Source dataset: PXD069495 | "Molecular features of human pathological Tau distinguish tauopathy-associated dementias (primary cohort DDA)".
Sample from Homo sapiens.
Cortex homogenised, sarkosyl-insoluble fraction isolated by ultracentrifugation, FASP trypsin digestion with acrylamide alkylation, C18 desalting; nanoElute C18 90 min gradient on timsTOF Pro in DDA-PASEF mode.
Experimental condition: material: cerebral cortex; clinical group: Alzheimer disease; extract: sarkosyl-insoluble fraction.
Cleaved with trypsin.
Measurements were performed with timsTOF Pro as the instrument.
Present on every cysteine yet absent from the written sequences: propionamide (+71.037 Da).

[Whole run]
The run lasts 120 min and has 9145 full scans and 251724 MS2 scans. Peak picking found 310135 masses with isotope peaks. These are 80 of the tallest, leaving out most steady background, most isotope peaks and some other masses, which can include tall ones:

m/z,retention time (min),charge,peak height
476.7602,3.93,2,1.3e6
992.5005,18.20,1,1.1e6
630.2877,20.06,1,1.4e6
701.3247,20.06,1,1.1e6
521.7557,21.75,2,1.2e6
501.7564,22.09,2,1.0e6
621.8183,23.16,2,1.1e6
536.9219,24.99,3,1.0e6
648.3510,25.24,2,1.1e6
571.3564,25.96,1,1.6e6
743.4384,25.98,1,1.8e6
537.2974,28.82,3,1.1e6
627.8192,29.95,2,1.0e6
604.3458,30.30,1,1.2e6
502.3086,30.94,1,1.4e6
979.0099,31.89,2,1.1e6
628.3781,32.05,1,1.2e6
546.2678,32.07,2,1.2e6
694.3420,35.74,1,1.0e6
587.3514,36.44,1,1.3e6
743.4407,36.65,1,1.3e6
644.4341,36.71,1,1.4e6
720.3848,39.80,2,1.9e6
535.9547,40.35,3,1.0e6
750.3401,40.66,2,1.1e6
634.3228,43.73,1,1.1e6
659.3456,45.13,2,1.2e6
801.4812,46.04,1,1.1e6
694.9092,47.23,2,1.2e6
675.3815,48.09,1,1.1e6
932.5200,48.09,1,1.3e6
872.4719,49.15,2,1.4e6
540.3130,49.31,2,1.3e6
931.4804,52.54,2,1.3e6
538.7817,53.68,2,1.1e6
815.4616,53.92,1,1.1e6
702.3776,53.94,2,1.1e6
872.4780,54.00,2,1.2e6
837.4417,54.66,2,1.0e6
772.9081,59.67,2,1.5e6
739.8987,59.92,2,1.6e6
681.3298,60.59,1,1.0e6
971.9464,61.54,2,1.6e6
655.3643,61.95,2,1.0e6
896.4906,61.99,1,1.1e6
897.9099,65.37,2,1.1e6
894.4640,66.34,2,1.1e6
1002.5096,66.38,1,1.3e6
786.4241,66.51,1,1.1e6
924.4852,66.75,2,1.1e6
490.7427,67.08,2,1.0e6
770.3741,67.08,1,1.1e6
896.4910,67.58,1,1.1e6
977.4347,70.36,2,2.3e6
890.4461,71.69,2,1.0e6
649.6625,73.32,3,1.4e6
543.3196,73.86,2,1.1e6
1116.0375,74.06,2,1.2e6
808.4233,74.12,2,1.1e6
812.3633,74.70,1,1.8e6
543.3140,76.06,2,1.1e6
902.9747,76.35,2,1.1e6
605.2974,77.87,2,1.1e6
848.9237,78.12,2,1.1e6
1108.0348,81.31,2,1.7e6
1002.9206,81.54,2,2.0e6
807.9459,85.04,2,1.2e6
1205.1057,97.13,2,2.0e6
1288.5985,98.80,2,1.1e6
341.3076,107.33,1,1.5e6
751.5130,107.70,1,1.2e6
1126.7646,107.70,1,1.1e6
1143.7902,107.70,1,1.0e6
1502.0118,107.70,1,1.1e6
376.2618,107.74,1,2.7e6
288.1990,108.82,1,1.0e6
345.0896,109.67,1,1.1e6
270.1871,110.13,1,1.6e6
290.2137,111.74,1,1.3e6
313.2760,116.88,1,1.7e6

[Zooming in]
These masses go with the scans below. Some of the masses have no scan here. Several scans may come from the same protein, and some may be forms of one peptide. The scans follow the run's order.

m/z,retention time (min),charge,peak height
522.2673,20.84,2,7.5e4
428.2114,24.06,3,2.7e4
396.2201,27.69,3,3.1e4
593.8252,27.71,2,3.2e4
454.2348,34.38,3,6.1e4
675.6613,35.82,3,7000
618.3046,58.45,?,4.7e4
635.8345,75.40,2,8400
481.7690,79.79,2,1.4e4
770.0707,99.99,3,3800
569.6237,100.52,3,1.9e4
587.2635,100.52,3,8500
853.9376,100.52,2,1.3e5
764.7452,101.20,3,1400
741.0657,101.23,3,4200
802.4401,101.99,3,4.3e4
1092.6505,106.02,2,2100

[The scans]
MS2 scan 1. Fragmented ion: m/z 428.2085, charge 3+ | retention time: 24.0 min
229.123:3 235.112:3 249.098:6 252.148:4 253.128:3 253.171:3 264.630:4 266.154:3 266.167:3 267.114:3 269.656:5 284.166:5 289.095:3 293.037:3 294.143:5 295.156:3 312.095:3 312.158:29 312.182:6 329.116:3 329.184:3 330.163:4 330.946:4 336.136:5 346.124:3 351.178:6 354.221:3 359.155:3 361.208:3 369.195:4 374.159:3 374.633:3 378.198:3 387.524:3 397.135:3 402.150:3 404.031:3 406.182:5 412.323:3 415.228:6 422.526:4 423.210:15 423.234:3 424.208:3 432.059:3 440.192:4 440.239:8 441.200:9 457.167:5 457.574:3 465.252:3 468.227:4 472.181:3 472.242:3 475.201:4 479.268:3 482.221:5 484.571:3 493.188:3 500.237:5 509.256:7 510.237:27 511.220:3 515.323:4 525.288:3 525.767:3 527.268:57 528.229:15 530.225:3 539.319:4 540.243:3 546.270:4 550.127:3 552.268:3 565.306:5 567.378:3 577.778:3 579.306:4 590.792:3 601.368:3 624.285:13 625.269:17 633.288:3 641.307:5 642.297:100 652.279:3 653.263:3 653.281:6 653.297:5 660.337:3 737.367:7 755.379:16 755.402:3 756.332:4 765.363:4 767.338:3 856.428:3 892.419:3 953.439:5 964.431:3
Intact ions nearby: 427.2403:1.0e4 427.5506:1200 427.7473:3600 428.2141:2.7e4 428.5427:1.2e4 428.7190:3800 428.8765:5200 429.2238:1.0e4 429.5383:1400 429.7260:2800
Labelled peaks: 312.182 [y2 +HR] | 440.239 [y3 +Q] | 527.268 [y4 +S] | 642.297 [y5 +D] | 755.379 [y6 +I] | 378.198 [y6(2+)] | 856.428 [y7 +T] | 953.439 [y8 +D(-h2o)] | 330.163 [b3 +SEL] | 528.229 [b5 +D(-h2o)T] | 641.307 [b6 +I] | 756.332 [b7 +D] | 295.156 [y2-17] | 423.210 [y3-17] | 509.256 [y4-18] | 510.237 [y4-17] | 624.285 [y5-18] | 625.269 [y5-17] | 737.367 [y6-18] | 369.195 [y6-18(2+)] | 468.227 [y8-18(2+)] | 312.158 [b3-18] | 500.237 [a5] | 422.526 [p-17(3+)] | 441.200 [int ELD(-h2o)T]
Candidates: {"SELD(-h2o)TIDSQHR": "45%", "S(-h2o)ELDTIDSQHR": "20%", "SE(-h2o)LDTIDSQHR": "15%", "SELDT(-h2o)IDSQHR": "10%"}
The fragments leave the site open.
From: Excitatory amino acid transporter 2 (SLC1A2, P43004)

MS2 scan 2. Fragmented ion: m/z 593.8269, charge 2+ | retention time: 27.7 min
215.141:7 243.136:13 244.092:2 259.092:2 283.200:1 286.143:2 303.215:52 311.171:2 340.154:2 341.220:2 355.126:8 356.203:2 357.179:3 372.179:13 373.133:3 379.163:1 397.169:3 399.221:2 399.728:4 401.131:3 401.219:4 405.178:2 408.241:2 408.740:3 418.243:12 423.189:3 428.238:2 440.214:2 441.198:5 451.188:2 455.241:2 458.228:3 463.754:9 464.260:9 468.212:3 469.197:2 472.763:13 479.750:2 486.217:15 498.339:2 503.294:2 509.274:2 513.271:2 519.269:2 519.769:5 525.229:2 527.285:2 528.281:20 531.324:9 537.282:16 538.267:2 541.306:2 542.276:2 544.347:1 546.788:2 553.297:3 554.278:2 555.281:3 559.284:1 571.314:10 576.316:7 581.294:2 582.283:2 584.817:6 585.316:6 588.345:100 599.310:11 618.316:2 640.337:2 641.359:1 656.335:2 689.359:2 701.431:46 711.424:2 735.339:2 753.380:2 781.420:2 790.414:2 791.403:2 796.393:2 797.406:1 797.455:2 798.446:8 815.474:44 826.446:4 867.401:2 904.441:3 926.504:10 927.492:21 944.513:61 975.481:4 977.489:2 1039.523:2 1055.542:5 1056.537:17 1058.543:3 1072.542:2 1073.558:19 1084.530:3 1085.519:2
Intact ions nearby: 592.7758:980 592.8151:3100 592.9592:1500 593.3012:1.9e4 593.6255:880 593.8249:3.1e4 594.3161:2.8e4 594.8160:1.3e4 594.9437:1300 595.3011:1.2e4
Labelled peaks: 303.215 [y2 +KR] | 418.243 [y3 +D] | 531.324 [y4 +I] | 588.345 [y5 +G] | 701.431 [y6 +L] | 815.474 [y7 +N] | 408.241 [y7(2+)] | 944.513 [y8 +E] | 472.763 [y8(2+)] | 1073.558 [y9 +E] | 537.282 [y9(2+)] | 243.136 [b2 +LE] | 372.179 [b3 +E] | 486.217 [b4 +N] | 599.310 [b5 +L] | 656.335 [b6 +G] | 401.219 [y3-17] | 571.314 [y5-17] | 797.455 [y7-18] | 798.446 [y7-17] | 399.728 [y7-17(2+)] | 926.504 [y8-18] | 927.492 [y8-17] | 463.754 [y8-18(2+)] | 1055.542 [y9-18] | 1056.537 [y9-17] | 528.281 [y9-18(2+)] | 468.212 [b4-18] | 469.197 [b4-17] | 581.294 [b5-18] | 582.283 [b5-17] | 867.401 [b8-17] | 215.141 [a2] | 458.228 [a4] | 584.817 [p-18(2+)] | 585.316 [p-17(2+)] | 244.092 [int EN] | 259.092 [int EE] | 286.143 [int GID] | 355.126 [int EEN-18] | 357.179 [int ENL] | 373.133 [int EEN] | 464.260 [y8-18(2+) M+1]
Candidates: {"LEENLGIDKR": "99%"}
From: Excitatory amino acid transporter 2 (SLC1A2, P43004)

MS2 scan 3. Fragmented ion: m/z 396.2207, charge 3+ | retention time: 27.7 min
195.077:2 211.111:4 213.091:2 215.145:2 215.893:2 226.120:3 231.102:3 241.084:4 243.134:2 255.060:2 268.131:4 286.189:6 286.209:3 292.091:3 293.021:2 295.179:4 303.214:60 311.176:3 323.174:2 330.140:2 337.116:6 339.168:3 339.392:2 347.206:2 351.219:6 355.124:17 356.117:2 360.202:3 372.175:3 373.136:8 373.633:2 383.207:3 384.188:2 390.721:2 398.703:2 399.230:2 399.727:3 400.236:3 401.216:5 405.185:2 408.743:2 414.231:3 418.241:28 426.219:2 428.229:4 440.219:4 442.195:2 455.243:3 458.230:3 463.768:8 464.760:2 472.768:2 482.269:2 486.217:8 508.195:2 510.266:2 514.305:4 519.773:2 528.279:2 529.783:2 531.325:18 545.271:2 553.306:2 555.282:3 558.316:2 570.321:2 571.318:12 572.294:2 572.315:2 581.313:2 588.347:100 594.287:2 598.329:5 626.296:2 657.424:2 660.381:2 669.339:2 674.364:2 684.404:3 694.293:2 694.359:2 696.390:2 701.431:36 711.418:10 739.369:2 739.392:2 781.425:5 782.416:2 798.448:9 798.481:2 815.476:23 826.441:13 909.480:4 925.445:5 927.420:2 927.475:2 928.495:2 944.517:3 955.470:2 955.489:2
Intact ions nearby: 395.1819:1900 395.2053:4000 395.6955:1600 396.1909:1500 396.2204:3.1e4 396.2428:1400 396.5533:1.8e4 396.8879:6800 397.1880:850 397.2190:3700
The same neutral mass as scan 2, at another charge and at about the same time. The peaks in common include that scan's b4, y2, y3, y4, y5, y6, y7 and y8.
Labelled peaks: 303.214 [y2 +KR] | 418.241 [y3 +D] | 531.325 [y4 +I] | 588.347 [y5 +G] | 701.431 [y6 +L] | 351.219 [y6(2+)] | 815.476 [y7 +N] | 944.517 [y8 +E] | 243.134 [b2 +LE] | 372.175 [b3 +E] | 486.217 [b4 +N] | 286.189 [y2-17] | 401.216 [y3-17] | 571.318 [y5-17] | 684.404 [y6-17] | 798.448 [y7-17] | 399.727 [y7-17(2+)] | 528.279 [y9-18(2+)] | 355.124 [int EEN-18] | 373.136 [int EEN]
Candidates: {"LEENLGIDKR": "99%"}
From: Excitatory amino acid transporter 2 (SLC1A2, P43004)

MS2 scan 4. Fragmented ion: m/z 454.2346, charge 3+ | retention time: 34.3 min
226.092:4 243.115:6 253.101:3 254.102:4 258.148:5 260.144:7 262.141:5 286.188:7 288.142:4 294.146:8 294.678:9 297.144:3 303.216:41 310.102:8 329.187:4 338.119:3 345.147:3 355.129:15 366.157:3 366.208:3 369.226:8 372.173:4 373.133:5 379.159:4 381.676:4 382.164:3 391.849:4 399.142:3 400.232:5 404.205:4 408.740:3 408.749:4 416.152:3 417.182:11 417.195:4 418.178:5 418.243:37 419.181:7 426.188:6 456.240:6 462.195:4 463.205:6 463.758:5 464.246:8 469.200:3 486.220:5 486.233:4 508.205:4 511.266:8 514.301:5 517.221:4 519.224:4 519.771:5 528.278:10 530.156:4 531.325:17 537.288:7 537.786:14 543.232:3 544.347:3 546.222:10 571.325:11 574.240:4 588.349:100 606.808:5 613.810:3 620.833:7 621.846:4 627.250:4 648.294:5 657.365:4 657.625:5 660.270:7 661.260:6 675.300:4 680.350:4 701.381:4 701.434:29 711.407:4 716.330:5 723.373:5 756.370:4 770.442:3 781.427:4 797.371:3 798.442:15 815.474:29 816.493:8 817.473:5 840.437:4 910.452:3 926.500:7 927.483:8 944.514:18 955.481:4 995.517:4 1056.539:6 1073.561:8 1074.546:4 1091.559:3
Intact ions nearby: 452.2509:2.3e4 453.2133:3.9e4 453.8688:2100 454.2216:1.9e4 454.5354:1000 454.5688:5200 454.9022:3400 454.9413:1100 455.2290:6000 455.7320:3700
Compared with scan 3, the neutral mass is about 174.04 Da heavier. The peaks in common include scan 3's y2, y3, y4, y5, y6, y7 and y8. Shifted by that mass: scan 3's b2 to 417.182 (b3 here), b3 to 546.222 (b4 here), b4 to 660.270 (b5 here).
Labelled peaks: 303.216 [y2 +KR] | 418.243 [y3 +D] | 531.325 [y4 +I] | 588.349 [y5 +G] | 294.678 [y5(2+)] | 701.434 [y6 +L] | 815.474 [y7 +N] | 944.514 [y8 +E] | 1073.561 [y9 +E] | 537.288 [y9(2+)] | 288.142 [b2 +CL] | 417.182 [b3 +E] | 546.222 [b4 +E] | 660.270 [b5 +N] | 286.188 [y2-17] | 400.232 [y3-18] | 514.301 [y4-17] | 571.325 [y5-17] | 798.442 [y7-17] | 926.500 [y8-18] | 927.483 [y8-17] | 463.758 [y8-18(2+)] | 464.246 [y8-17(2+)] | 1056.539 [y9-17] | 528.278 [y9-18(2+)] | 260.144 [a2] | 486.220 [int LEEN]
Candidates: {"CLEENLGIDKR": "99%"}
From: Excitatory amino acid transporter 2 (SLC1A2, P43004)

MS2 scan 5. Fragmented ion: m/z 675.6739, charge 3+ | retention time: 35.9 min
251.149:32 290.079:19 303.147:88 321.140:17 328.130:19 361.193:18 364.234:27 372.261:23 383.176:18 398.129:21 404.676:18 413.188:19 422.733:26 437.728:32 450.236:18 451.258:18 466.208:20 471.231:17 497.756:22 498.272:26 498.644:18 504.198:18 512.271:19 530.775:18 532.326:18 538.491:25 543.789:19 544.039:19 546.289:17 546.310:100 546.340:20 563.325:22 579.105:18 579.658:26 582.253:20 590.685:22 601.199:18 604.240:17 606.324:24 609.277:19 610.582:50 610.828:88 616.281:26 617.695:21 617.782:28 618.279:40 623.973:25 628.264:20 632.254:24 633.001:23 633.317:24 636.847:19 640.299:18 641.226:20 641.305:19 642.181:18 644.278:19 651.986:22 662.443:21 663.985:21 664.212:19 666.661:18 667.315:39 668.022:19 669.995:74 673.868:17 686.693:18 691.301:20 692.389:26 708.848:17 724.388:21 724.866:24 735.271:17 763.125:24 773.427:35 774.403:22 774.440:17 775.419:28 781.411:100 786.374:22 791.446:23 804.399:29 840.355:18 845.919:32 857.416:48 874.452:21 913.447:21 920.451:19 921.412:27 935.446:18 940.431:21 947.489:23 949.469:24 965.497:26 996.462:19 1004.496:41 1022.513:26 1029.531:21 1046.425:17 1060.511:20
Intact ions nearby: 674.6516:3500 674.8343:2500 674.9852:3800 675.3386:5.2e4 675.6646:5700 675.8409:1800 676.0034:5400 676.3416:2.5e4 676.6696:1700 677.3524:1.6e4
Labelled peaks: 372.261 [y3 +KPK] | 546.310 [y4 +C] | 874.452 [y7 +DNV] | 437.728 [y7(2+)] | 1060.511 [y9 +GE] | 617.782 [y10(2+) +C] | 913.447 [y15(2+)] | 563.325 [b5] | 791.446 [b7 +LD] | 965.497 [b8 +C] | 1022.513 [b9 +G] | 857.416 [y7-17] | 609.277 [y10-17(2+)] | 773.427 [b7-18] | 947.489 [b8-18] | 1004.496 [b9-18] | 669.995 [p-17(3+)] | 364.234 [int HIL] | 618.279 [y10(2+) M+1]
Candidates: {"QAHILLDCGEDNVCKPK": "98%"}
From: Integrin alpha-V (ITGAV, P06756)

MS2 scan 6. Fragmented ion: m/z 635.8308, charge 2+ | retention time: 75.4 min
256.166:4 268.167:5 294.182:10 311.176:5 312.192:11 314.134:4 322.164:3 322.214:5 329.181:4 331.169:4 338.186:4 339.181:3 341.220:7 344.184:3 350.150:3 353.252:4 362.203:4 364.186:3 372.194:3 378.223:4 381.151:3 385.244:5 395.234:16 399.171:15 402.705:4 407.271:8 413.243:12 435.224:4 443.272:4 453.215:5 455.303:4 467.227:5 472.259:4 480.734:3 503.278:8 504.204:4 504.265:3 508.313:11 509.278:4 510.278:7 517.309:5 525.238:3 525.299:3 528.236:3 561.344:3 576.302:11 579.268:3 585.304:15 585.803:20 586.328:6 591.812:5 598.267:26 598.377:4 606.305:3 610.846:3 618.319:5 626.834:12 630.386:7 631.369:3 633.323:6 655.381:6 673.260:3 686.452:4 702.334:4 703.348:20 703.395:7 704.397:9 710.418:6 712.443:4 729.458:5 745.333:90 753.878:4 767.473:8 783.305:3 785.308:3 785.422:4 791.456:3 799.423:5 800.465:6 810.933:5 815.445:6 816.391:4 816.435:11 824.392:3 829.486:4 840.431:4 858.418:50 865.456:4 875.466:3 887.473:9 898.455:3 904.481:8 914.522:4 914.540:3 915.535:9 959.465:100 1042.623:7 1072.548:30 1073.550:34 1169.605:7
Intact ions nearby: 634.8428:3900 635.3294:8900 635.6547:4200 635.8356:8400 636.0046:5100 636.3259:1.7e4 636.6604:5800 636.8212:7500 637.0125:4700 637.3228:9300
Labelled peaks: 338.186 [y2 +YR] | 467.227 [y3 +E] | 598.267 [y4 +M] | 745.333 [y5 +F] | 858.418 [y6 +I] | 959.465 [y7 +T] | 1072.548 [y8 +I] | 1169.605 [y9 +P] | 585.304 [y9(2+)] | 312.192 [b3 +TPI] | 413.243 [b4 +T] | 576.302 [y9-18(2+)] | 294.182 [b3-18] | 395.234 [b4-18] | 508.313 [b5-18] | 655.381 [b6-18] | 385.244 [a4] | 626.834 [p-18(2+)] | 585.803 [y9(2+) M+1] | 1073.550 [y8 M+1]
Candidates: {"TPITIFMEYR": "99%"}
From: Integrin alpha-V (ITGAV, P06756)

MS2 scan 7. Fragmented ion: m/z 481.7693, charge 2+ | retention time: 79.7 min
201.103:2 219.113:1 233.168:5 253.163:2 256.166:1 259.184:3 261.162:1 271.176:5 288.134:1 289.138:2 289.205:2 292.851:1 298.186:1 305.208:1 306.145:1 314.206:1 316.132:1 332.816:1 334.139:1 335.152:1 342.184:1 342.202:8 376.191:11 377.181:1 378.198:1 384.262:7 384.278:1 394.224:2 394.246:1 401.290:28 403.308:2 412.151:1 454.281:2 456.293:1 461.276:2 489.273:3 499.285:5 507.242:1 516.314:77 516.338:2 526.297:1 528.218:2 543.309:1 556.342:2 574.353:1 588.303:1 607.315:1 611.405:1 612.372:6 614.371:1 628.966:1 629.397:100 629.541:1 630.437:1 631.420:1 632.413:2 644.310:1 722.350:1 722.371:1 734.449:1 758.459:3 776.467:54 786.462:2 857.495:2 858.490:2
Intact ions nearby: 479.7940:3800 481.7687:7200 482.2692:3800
Labelled peaks: 401.290 [y3 +LIR] | 516.314 [y4 +D] | 629.397 [y5 +L] | 776.467 [y6 +F] | 334.139 [b3 +DAF] | 271.176 [y2-17] | 384.262 [y3-17] | 499.285 [y4-17] | 612.372 [y5-17] | 758.459 [y6-18] | 316.132 [b3-18] | 306.145 [a3] | 219.113 [int AF] | 261.162 [int FL] | 342.202 [int LDL] | 489.273 [int FLDL]
Candidates: {"DAFLDLIR": "99%"}
From: Excitatory amino acid transporter 2 (SLC1A2, P43004) (or a close relative)

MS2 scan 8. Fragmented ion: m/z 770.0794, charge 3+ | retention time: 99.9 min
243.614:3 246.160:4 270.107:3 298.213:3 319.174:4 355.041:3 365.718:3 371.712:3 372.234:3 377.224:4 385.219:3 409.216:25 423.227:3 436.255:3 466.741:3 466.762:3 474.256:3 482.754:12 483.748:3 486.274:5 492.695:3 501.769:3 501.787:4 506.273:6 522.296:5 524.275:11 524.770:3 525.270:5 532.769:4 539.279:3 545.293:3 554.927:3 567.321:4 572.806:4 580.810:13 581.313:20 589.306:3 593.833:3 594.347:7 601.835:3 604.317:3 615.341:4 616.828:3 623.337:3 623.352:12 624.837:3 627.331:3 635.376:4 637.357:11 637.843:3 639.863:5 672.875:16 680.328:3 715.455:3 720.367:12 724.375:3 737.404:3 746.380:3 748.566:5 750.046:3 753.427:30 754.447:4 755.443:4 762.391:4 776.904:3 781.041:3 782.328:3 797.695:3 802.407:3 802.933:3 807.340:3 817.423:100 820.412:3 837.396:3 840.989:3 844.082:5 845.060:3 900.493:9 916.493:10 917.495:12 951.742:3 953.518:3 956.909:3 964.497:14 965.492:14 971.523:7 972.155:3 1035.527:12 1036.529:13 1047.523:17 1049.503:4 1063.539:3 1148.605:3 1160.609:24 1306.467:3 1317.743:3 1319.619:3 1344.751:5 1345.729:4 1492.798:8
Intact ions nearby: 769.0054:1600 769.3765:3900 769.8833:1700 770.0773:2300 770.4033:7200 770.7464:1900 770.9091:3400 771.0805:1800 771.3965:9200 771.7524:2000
Labelled peaks: 964.497 [y8] | 482.754 [y8(2+)] | 1035.527 [y9 +A] | 1148.605 [y10 +I] | 506.273 [b5] | 817.423 [b8 +PDV] | 409.216 [b8(2+)] | 916.493 [b9 +V] | 1047.523 [b10 +M] | 524.275 [b10(2+)] | 1160.609 [b11 +L] | 580.810 [b11(2+)] | 637.357 [b12(2+) +I] | 1344.751 [b13 +A] | 672.875 [b13(2+)] | 802.933 [b15(2+) +FP(ox)] | 737.404 [b14-18(2+)] | 298.213 [int LIA] | 1036.529 [y9 M+1]
Candidates: {"ASPIHPDVVMLIAFP(ox)GDILMR": "50%", "ASPIHPDVVMLIAFPGDILM(ox)R": "40%"}
The fragments leave the site open.
From: Excitatory amino acid transporter 2 (SLC1A2, P43004)

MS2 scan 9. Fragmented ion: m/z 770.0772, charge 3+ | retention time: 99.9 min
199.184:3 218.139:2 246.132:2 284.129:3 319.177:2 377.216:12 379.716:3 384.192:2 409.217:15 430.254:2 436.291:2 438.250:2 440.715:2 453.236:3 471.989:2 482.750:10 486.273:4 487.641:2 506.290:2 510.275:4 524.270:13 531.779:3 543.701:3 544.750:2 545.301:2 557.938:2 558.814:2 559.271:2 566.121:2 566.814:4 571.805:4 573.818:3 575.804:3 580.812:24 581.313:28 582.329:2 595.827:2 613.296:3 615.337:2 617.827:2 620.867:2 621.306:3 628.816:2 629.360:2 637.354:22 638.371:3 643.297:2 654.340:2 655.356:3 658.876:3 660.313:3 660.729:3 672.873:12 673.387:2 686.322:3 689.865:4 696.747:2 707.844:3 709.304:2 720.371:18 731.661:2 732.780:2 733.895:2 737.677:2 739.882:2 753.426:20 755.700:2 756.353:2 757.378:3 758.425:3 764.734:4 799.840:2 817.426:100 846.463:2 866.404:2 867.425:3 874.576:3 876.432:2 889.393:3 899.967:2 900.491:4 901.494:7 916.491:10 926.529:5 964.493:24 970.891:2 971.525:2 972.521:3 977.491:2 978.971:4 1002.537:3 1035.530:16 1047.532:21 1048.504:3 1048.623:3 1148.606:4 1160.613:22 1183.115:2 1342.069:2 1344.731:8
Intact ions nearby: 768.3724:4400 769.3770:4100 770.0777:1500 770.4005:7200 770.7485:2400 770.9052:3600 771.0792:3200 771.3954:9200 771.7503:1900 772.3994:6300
Labelled peaks: 720.371 [y6] | 964.493 [y8 +FP] | 482.750 [y8(2+)] | 1035.530 [y9 +A] | 1148.606 [y10 +I] | 817.426 [b8] | 409.217 [b8(2+)] | 916.491 [b9 +V] | 1047.532 [b10 +M] | 524.270 [b10(2+)] | 1160.613 [b11 +L] | 580.812 [b11(2+)] | 637.354 [b12(2+) +I] | 1344.731 [b13 +A] | 672.873 [b13(2+)] | 753.426 [y7-64] | 900.491 [y8-64] | 571.805 [b11-18(2+)] | 581.313 [b11(2+) M+1]
Candidates: {"ASPIHPDVVMLIAFPGDILM(ox)R": "75%", "ASPIHPDVVMLIAFP(ox)GDILMR": "15%"}
The fragments leave the site open.
From: Excitatory amino acid transporter 2 (SLC1A2, P43004)

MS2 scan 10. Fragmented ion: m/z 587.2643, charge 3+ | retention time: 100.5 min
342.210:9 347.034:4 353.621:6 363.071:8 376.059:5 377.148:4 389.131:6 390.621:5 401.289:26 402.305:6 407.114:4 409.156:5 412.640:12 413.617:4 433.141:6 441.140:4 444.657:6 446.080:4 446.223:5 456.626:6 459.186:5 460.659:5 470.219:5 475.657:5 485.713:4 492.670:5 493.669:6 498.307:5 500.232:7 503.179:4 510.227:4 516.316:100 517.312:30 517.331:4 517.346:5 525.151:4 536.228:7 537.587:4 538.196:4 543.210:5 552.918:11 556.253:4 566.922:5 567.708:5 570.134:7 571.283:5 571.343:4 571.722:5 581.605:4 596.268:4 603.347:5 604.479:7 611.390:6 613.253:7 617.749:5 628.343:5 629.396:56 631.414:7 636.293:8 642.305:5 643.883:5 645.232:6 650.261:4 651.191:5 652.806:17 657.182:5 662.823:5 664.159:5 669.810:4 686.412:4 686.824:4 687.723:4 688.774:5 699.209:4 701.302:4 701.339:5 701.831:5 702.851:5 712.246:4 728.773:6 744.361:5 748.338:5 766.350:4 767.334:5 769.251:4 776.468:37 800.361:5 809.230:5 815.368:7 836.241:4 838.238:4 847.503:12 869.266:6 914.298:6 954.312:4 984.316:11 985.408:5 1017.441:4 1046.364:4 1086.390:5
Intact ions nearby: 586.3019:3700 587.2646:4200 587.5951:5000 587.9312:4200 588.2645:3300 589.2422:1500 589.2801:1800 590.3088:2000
Labelled peaks: 401.289 [y3 +LIR] | 516.316 [y4 +D] | 629.396 [y5 +L] | 776.468 [y6 +F] | 847.503 [y7 +A] | 701.339 [y12(2+)] | 984.316 [b9] | 498.307 [y4-18] | 611.390 [y5-18] | 556.253 [y9-17(2+)]
Candidates: {"NDEVSSLDAFLDLIR + an iron(III) ion in place of three protons (+52.911 Da) (site open)": "40%", "something else": "60%"}
From: Excitatory amino acid transporter 2 (SLC1A2, P43004), if the peptide is right

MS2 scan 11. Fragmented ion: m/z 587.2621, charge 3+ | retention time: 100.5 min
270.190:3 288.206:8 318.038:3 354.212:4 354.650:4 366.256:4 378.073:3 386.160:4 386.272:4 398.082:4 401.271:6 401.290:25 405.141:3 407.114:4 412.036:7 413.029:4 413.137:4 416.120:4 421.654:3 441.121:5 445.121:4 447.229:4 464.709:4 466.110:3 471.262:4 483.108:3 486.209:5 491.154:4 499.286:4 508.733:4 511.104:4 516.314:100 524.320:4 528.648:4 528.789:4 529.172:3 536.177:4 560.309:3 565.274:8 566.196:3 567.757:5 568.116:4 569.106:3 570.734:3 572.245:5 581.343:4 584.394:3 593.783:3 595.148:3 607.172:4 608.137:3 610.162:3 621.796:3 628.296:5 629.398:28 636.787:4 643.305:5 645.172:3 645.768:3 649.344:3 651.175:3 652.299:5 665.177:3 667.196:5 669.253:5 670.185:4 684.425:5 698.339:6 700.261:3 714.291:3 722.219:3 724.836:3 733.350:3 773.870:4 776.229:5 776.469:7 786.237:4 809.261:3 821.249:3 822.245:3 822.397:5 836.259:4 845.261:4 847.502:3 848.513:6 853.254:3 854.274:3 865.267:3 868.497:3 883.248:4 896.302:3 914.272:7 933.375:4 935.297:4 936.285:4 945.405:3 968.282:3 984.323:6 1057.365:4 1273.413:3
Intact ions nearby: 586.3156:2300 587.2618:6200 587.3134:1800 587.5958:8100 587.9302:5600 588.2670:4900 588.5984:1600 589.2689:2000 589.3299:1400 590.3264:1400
Against scan 7, this peptide measures about 797.24 Da heavier. The peaks in common include scan 7's y3, y4, y5 and y6.
Labelled peaks: 288.206 [y2 +IR] | 401.290 [y3 +L] | 516.314 [y4 +D] | 629.398 [y5 +L] | 776.469 [y6 +F] | 847.502 [y7 +A] | 412.036 [b3 +ND(fe)E] | 511.104 [b4 +V] | 984.323 [b9] | 499.286 [y4-17] | 483.108 [a4] | 447.229 [int LDAF]
Candidates: {"NDEVSSLDAFLDLIR with an iron(III) ion in place of three protons (+52.911 Da) (unlocalised)": "90%"}
From: Excitatory amino acid transporter 2 (SLC1A2, P43004)

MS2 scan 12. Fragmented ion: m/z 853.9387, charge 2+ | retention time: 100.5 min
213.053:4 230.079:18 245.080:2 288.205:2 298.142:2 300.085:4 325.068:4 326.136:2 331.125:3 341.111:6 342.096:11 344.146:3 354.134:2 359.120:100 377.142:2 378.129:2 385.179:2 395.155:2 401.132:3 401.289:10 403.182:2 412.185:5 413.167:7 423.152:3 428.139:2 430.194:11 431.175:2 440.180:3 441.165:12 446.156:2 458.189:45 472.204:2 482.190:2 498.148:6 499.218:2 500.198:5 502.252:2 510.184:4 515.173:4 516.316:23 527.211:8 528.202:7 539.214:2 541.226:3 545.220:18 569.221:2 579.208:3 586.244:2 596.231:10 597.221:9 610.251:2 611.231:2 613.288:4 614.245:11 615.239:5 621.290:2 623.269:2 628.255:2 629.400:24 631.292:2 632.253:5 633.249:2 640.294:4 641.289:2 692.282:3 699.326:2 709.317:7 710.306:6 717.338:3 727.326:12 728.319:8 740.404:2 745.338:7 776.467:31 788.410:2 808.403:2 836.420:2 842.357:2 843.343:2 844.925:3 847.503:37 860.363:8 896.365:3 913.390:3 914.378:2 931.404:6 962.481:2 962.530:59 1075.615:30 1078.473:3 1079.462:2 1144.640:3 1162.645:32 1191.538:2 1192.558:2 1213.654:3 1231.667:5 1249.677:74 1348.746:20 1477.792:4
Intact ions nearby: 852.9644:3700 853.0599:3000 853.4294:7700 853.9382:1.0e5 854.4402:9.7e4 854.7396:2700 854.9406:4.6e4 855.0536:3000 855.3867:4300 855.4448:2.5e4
Against scan 11, the neutral mass is about 52.90 Da lighter. The peaks in common include scan 11's y2, y3, y4, y5, y6 and y7. Shifted by that mass: scan 11's b9 to 931.404.
Labelled peaks: 288.205 [y2 +IR] | 401.289 [y3 +L] | 516.316 [y4 +D] | 629.400 [y5 +L] | 776.467 [y6 +F] | 847.503 [y7 +A] | 962.530 [y8 +D] | 1075.615 [y9 +L] | 1162.645 [y10 +S] | 1249.677 [y11 +S] | 1348.746 [y12 +V] | 1477.792 [y13 +E] | 230.079 [b2 +ND] | 359.120 [b3 +E] | 458.189 [b4 +V] | 545.220 [b5 +S] | 632.253 [b6 +S] | 745.338 [b7 +L] | 860.363 [b8 +D] | 931.404 [b9 +A] | 1078.473 [b10 +F] | 1144.640 [y10-18] | 1231.667 [y11-18] | 788.410 [y14-17(2+)] | 213.053 [b2-17] | 341.111 [b3-18] | 342.096 [b3-17] | 440.180 [b4-18] | 441.165 [b4-17] | 527.211 [b5-18] | 614.245 [b6-18] | 727.326 [b7-18] | 728.319 [b7-17] | 842.357 [b8-18] | 843.343 [b8-17] | 913.390 [b9-18] | 914.378 [b9-17] | 331.125 [a3] | 430.194 [a4] | 717.338 [a7] | 844.925 [p-18(2+)] | 326.136 [int DEV-18] | 344.146 [int DEV] | 403.182 [int EVSS] | 431.175 [int DEVS]
Candidates: {"NDEVSSLDAFLDLIR": "99%"}
From: Excitatory amino acid transporter 2 (SLC1A2, P43004)

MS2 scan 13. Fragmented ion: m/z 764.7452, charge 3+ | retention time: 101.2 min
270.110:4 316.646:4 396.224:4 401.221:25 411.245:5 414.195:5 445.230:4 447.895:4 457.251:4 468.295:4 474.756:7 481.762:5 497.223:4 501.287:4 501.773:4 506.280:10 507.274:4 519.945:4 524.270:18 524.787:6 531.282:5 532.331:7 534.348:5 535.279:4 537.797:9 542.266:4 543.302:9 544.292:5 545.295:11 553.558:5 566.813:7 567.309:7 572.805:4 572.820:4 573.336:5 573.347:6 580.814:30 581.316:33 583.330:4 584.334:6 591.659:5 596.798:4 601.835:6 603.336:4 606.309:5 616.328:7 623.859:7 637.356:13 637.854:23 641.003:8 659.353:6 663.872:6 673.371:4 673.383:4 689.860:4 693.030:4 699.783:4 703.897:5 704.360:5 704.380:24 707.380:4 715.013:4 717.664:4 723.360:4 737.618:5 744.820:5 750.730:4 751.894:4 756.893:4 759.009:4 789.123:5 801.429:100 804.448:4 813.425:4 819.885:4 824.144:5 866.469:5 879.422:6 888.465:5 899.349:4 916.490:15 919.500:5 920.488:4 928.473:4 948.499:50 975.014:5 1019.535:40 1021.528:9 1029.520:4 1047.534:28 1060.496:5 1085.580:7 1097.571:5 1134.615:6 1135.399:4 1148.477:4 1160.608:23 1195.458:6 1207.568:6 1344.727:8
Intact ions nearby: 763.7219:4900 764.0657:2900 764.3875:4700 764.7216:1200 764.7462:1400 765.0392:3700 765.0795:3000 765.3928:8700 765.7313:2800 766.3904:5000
Labelled peaks: 532.331 [y4] | 704.380 [y6 +GD] | 801.429 [y7 +P] | 401.221 [y7(2+)] | 948.499 [y8 +F] | 474.756 [y8(2+)] | 1019.535 [y9 +A] | 566.813 [y10(2+) +I] | 506.280 [b5] | 603.336 [b6 +P] | 916.490 [b9 +DVV] | 1047.534 [b10 +M] | 524.270 [b10(2+)] | 1160.608 [b11 +L] | 580.814 [b11(2+)] | 637.356 [b12(2+) +I] | 1344.727 [b13 +A] | 1029.520 [b10-18] | 663.872 [b13-18(2+)] | 270.110 [int PGD] | 542.266 [int PDVVM] | 659.353 [int PIHPDV] | 581.316 [b11(2+) M+1]
Candidates: {"ASPIHPDVVMLIAFPGDILMR": "99%"}
From: Excitatory amino acid transporter 2 (SLC1A2, P43004)

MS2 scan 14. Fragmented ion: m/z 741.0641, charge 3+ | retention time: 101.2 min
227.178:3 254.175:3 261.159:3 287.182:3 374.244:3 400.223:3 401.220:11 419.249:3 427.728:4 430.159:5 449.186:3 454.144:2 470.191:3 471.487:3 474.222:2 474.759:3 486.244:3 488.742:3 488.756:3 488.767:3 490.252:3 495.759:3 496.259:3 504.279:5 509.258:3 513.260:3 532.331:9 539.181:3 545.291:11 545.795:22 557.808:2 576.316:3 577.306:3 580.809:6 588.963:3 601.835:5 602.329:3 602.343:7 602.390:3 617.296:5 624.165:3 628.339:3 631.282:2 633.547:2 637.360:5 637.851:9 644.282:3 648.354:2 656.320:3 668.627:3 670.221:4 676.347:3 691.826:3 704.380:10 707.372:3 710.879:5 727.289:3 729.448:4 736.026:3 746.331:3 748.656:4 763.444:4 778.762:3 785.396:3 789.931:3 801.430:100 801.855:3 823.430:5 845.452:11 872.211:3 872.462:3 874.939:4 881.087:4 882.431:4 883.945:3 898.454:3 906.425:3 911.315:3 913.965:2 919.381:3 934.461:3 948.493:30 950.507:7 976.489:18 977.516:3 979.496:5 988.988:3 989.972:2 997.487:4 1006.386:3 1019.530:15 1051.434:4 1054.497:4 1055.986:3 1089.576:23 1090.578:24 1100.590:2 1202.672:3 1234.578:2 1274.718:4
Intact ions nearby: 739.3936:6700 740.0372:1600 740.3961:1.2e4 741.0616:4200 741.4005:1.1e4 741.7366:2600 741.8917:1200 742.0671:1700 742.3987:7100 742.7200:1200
Relative to scan 13, this peptide measures about 71.04 Da lighter. The peaks in common include that scan's y4, y6, y7, y7(2+), y8, y8(2+) and y9. Moved by the same mass, divided by the ion's charge: scan 13's b9 to 845.452 (b8 here), b10 to 976.489 (b9 here), b10(2+) to 488.756 (b9(2+) here), b11 to 1089.576 (b10 here), b11(2+) to 545.291 (b10(2+) here).
Labelled peaks: 419.249 [y3 +LMR] | 532.331 [y4 +I] | 704.380 [y6 +GD] | 801.430 [y7 +P] | 401.220 [y7(2+)] | 948.493 [y8 +F] | 474.759 [y8(2+)] | 1019.530 [y9 +A] | 845.452 [b8] | 976.489 [b9 +M] | 488.756 [b9(2+)] | 1089.576 [b10 +L] | 545.291 [b10(2+)] | 1202.672 [b11 +I] | 601.835 [b11(2+)] | 637.360 [b12(2+) +A] | 710.879 [b13(2+) +F] | 557.808 [y10-18(2+)] | 628.339 [b12-18(2+)] | 227.178 [int LI] | 1090.578 [b10 M+1]
Candidates: {"SPIHPDVVMLIAFPGDILMR": "90%"}
From: Excitatory amino acid transporter 2 (SLC1A2, P43004)

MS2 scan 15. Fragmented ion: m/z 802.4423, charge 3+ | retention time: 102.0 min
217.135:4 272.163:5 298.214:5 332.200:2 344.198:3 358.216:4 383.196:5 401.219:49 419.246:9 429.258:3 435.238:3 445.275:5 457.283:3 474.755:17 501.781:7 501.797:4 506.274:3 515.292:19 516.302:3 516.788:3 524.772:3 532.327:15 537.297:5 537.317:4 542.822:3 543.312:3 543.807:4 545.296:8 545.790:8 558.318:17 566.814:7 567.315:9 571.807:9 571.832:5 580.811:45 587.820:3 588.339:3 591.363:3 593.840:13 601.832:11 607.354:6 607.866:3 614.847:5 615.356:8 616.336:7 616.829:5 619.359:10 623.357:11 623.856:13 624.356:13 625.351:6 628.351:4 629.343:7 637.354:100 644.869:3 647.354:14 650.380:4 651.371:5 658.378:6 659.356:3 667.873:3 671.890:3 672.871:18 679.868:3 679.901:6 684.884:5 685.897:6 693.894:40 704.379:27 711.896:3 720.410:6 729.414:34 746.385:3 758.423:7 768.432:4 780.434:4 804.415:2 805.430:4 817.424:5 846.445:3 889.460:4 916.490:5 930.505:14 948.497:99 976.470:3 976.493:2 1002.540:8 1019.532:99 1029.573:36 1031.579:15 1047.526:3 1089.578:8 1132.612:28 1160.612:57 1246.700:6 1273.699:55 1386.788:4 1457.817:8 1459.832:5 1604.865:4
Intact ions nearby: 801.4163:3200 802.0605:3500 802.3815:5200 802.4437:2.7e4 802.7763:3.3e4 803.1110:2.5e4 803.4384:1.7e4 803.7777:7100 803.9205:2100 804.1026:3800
Relative to scan 13, this peptide measures about 113.09 Da heavier. The peaks in common include that scan's y4, y6, y7(2+), y8, y8(2+), y9 and y10(2+). Moved by the same mass, divided by the ion's charge: scan 13's b5 to 619.359 (b6 here), b9 to 1029.573 (b10 here), b10 to 1160.612 (b11 here), b10(2+) to 580.811 (b11(2+) here), b11 to 1273.699 (b12 here).
Labelled peaks: 419.246 [y3 +LMR] | 532.327 [y4 +I] | 647.354 [y5 +D] | 704.379 [y6 +G] | 401.219 [y7(2+) +P] | 948.497 [y8 +F] | 474.755 [y8(2+)] | 1019.532 [y9 +A] | 1132.612 [y10 +I] | 566.814 [y10(2+)] | 623.357 [y11(2+) +L] | 272.163 [b3 +LAS] | 619.359 [b6 +PIH] | 930.505 [b9 +PDV] | 1029.573 [b10 +V] | 515.292 [b10(2+)] | 1160.612 [b11 +M] | 580.811 [b11(2+)] | 1273.699 [b12 +L] | 637.354 [b12(2+)] | 1386.788 [b13 +I] | 693.894 [b13(2+)] | 1457.817 [b14 +A] | 729.414 [b14(2+)] | 629.343 [y5-18] | 614.847 [y11-17(2+)] | 679.868 [y12-18(2+)] | 571.807 [b11-18(2+)] | 628.351 [b12-18(2+)] | 684.884 [b13-18(2+)] | 720.410 [b14-18(2+)] | 591.363 [a6] | 298.214 [int LIA] | 332.200 [int IAF] | 358.216 [int MLI] | 383.196 [int PGDI] | 435.238 [int SPIH] | 457.283 [int VMLI] | 659.356 [int PIHPDV] | 567.315 [y10(2+) M+1] | 623.856 [y11(2+) M+1] | 624.356 [y11(2+) M+2]
Candidates: {"LASPIHPDVVMLIAFPGDILMR": "99%"}
From: Excitatory amino acid transporter 2 (SLC1A2, P43004)

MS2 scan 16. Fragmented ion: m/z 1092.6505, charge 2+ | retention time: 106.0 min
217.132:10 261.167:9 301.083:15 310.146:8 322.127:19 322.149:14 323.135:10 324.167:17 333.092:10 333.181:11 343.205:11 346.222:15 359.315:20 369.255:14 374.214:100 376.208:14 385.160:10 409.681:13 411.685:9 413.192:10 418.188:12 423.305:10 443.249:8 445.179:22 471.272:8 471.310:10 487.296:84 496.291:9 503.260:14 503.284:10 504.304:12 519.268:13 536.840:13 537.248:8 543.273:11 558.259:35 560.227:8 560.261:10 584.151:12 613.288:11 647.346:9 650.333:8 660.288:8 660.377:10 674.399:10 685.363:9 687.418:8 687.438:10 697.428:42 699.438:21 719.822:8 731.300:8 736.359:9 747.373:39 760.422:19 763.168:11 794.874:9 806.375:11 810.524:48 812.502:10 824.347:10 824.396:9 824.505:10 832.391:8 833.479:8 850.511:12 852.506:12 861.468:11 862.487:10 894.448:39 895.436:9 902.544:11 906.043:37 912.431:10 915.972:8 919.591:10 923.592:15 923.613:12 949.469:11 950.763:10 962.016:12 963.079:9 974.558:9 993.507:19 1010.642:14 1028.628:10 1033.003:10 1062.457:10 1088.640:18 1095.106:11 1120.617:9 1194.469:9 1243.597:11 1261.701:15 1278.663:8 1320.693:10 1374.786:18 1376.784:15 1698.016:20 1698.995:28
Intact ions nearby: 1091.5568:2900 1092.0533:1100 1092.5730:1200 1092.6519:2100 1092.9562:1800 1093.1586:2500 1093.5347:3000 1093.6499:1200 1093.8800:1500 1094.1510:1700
Labelled peaks: 333.181 [y3 +DAK] | 503.284 [y5 +GL] | 760.422 [y8 +GLS] | 861.468 [y9 +T] | 974.558 [y10 +I] | 1261.701 [y13 +SSL] | 1374.786 [y14 +I] | 1698.016 [y17 +PLI] | 906.043 [y18(2+) +L] | 374.214 [b3 +M(ox)LI] | 487.296 [b4 +L] | 697.428 [b6 +PL] | 810.524 [b7 +I] | 923.592 [b8 +I] | 1010.642 [b9 +S] | 346.222 [a3]
Candidates: {"M(ox)LILPLIISSLITGLSGLDAK": "99%"}
From: Excitatory amino acid transporter 2 (SLC1A2, P43004)

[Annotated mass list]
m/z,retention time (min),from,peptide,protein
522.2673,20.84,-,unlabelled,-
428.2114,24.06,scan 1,SELD(-h2o)TIDSQHR (site uncertain),SLC1A2
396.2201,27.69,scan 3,LEENLGIDKR,SLC1A2
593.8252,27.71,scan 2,LEENLGIDKR,SLC1A2
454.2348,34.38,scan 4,CLEENLGIDKR,SLC1A2
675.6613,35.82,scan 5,QAHILLDCGEDNVCKPK,ITGAV
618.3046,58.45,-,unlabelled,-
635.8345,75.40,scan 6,TPITIFMEYR,ITGAV
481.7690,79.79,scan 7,DAFLDLIR,SLC1A2 (or a close relative)
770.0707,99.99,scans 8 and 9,ASPIHPDVVMLIAFPGDILM(ox)R (site uncertain),SLC1A2
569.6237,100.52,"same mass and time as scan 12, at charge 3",NDEVSSLDAFLDLIR,SLC1A2
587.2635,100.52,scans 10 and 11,NDEVSSLDAFLDLIR with an iron(III) ion in place of three protons (+52.911 Da) (unlocalised),SLC1A2
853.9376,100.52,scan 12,NDEVSSLDAFLDLIR,SLC1A2
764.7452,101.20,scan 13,ASPIHPDVVMLIAFPGDILMR,SLC1A2
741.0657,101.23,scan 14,SPIHPDVVMLIAFPGDILMR,SLC1A2
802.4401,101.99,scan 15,LASPIHPDVVMLIAFPGDILMR,SLC1A2
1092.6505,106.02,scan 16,M(ox)LILPLIISSLITGLSGLDAK,SLC1A2

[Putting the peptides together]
- Scans 1, 2, 3, 4, 7, 8, 9, 11, 12, 13, 14, 15 and 16: 9 peptides of Excitatory amino acid transporter 2 (SLC1A2, P43004). These scans cover residues 66-87, 91-111, 159-173, 374-384 and 499-509 of its 574 residues. 1 of the peptides could also come from a close relative. Scan 10 may belong here too.
- Scans 5 and 6: 2 peptides of Integrin alpha-V (ITGAV, P06756). These scans cover residues 583-592 and 619-635 of its 1048 residues.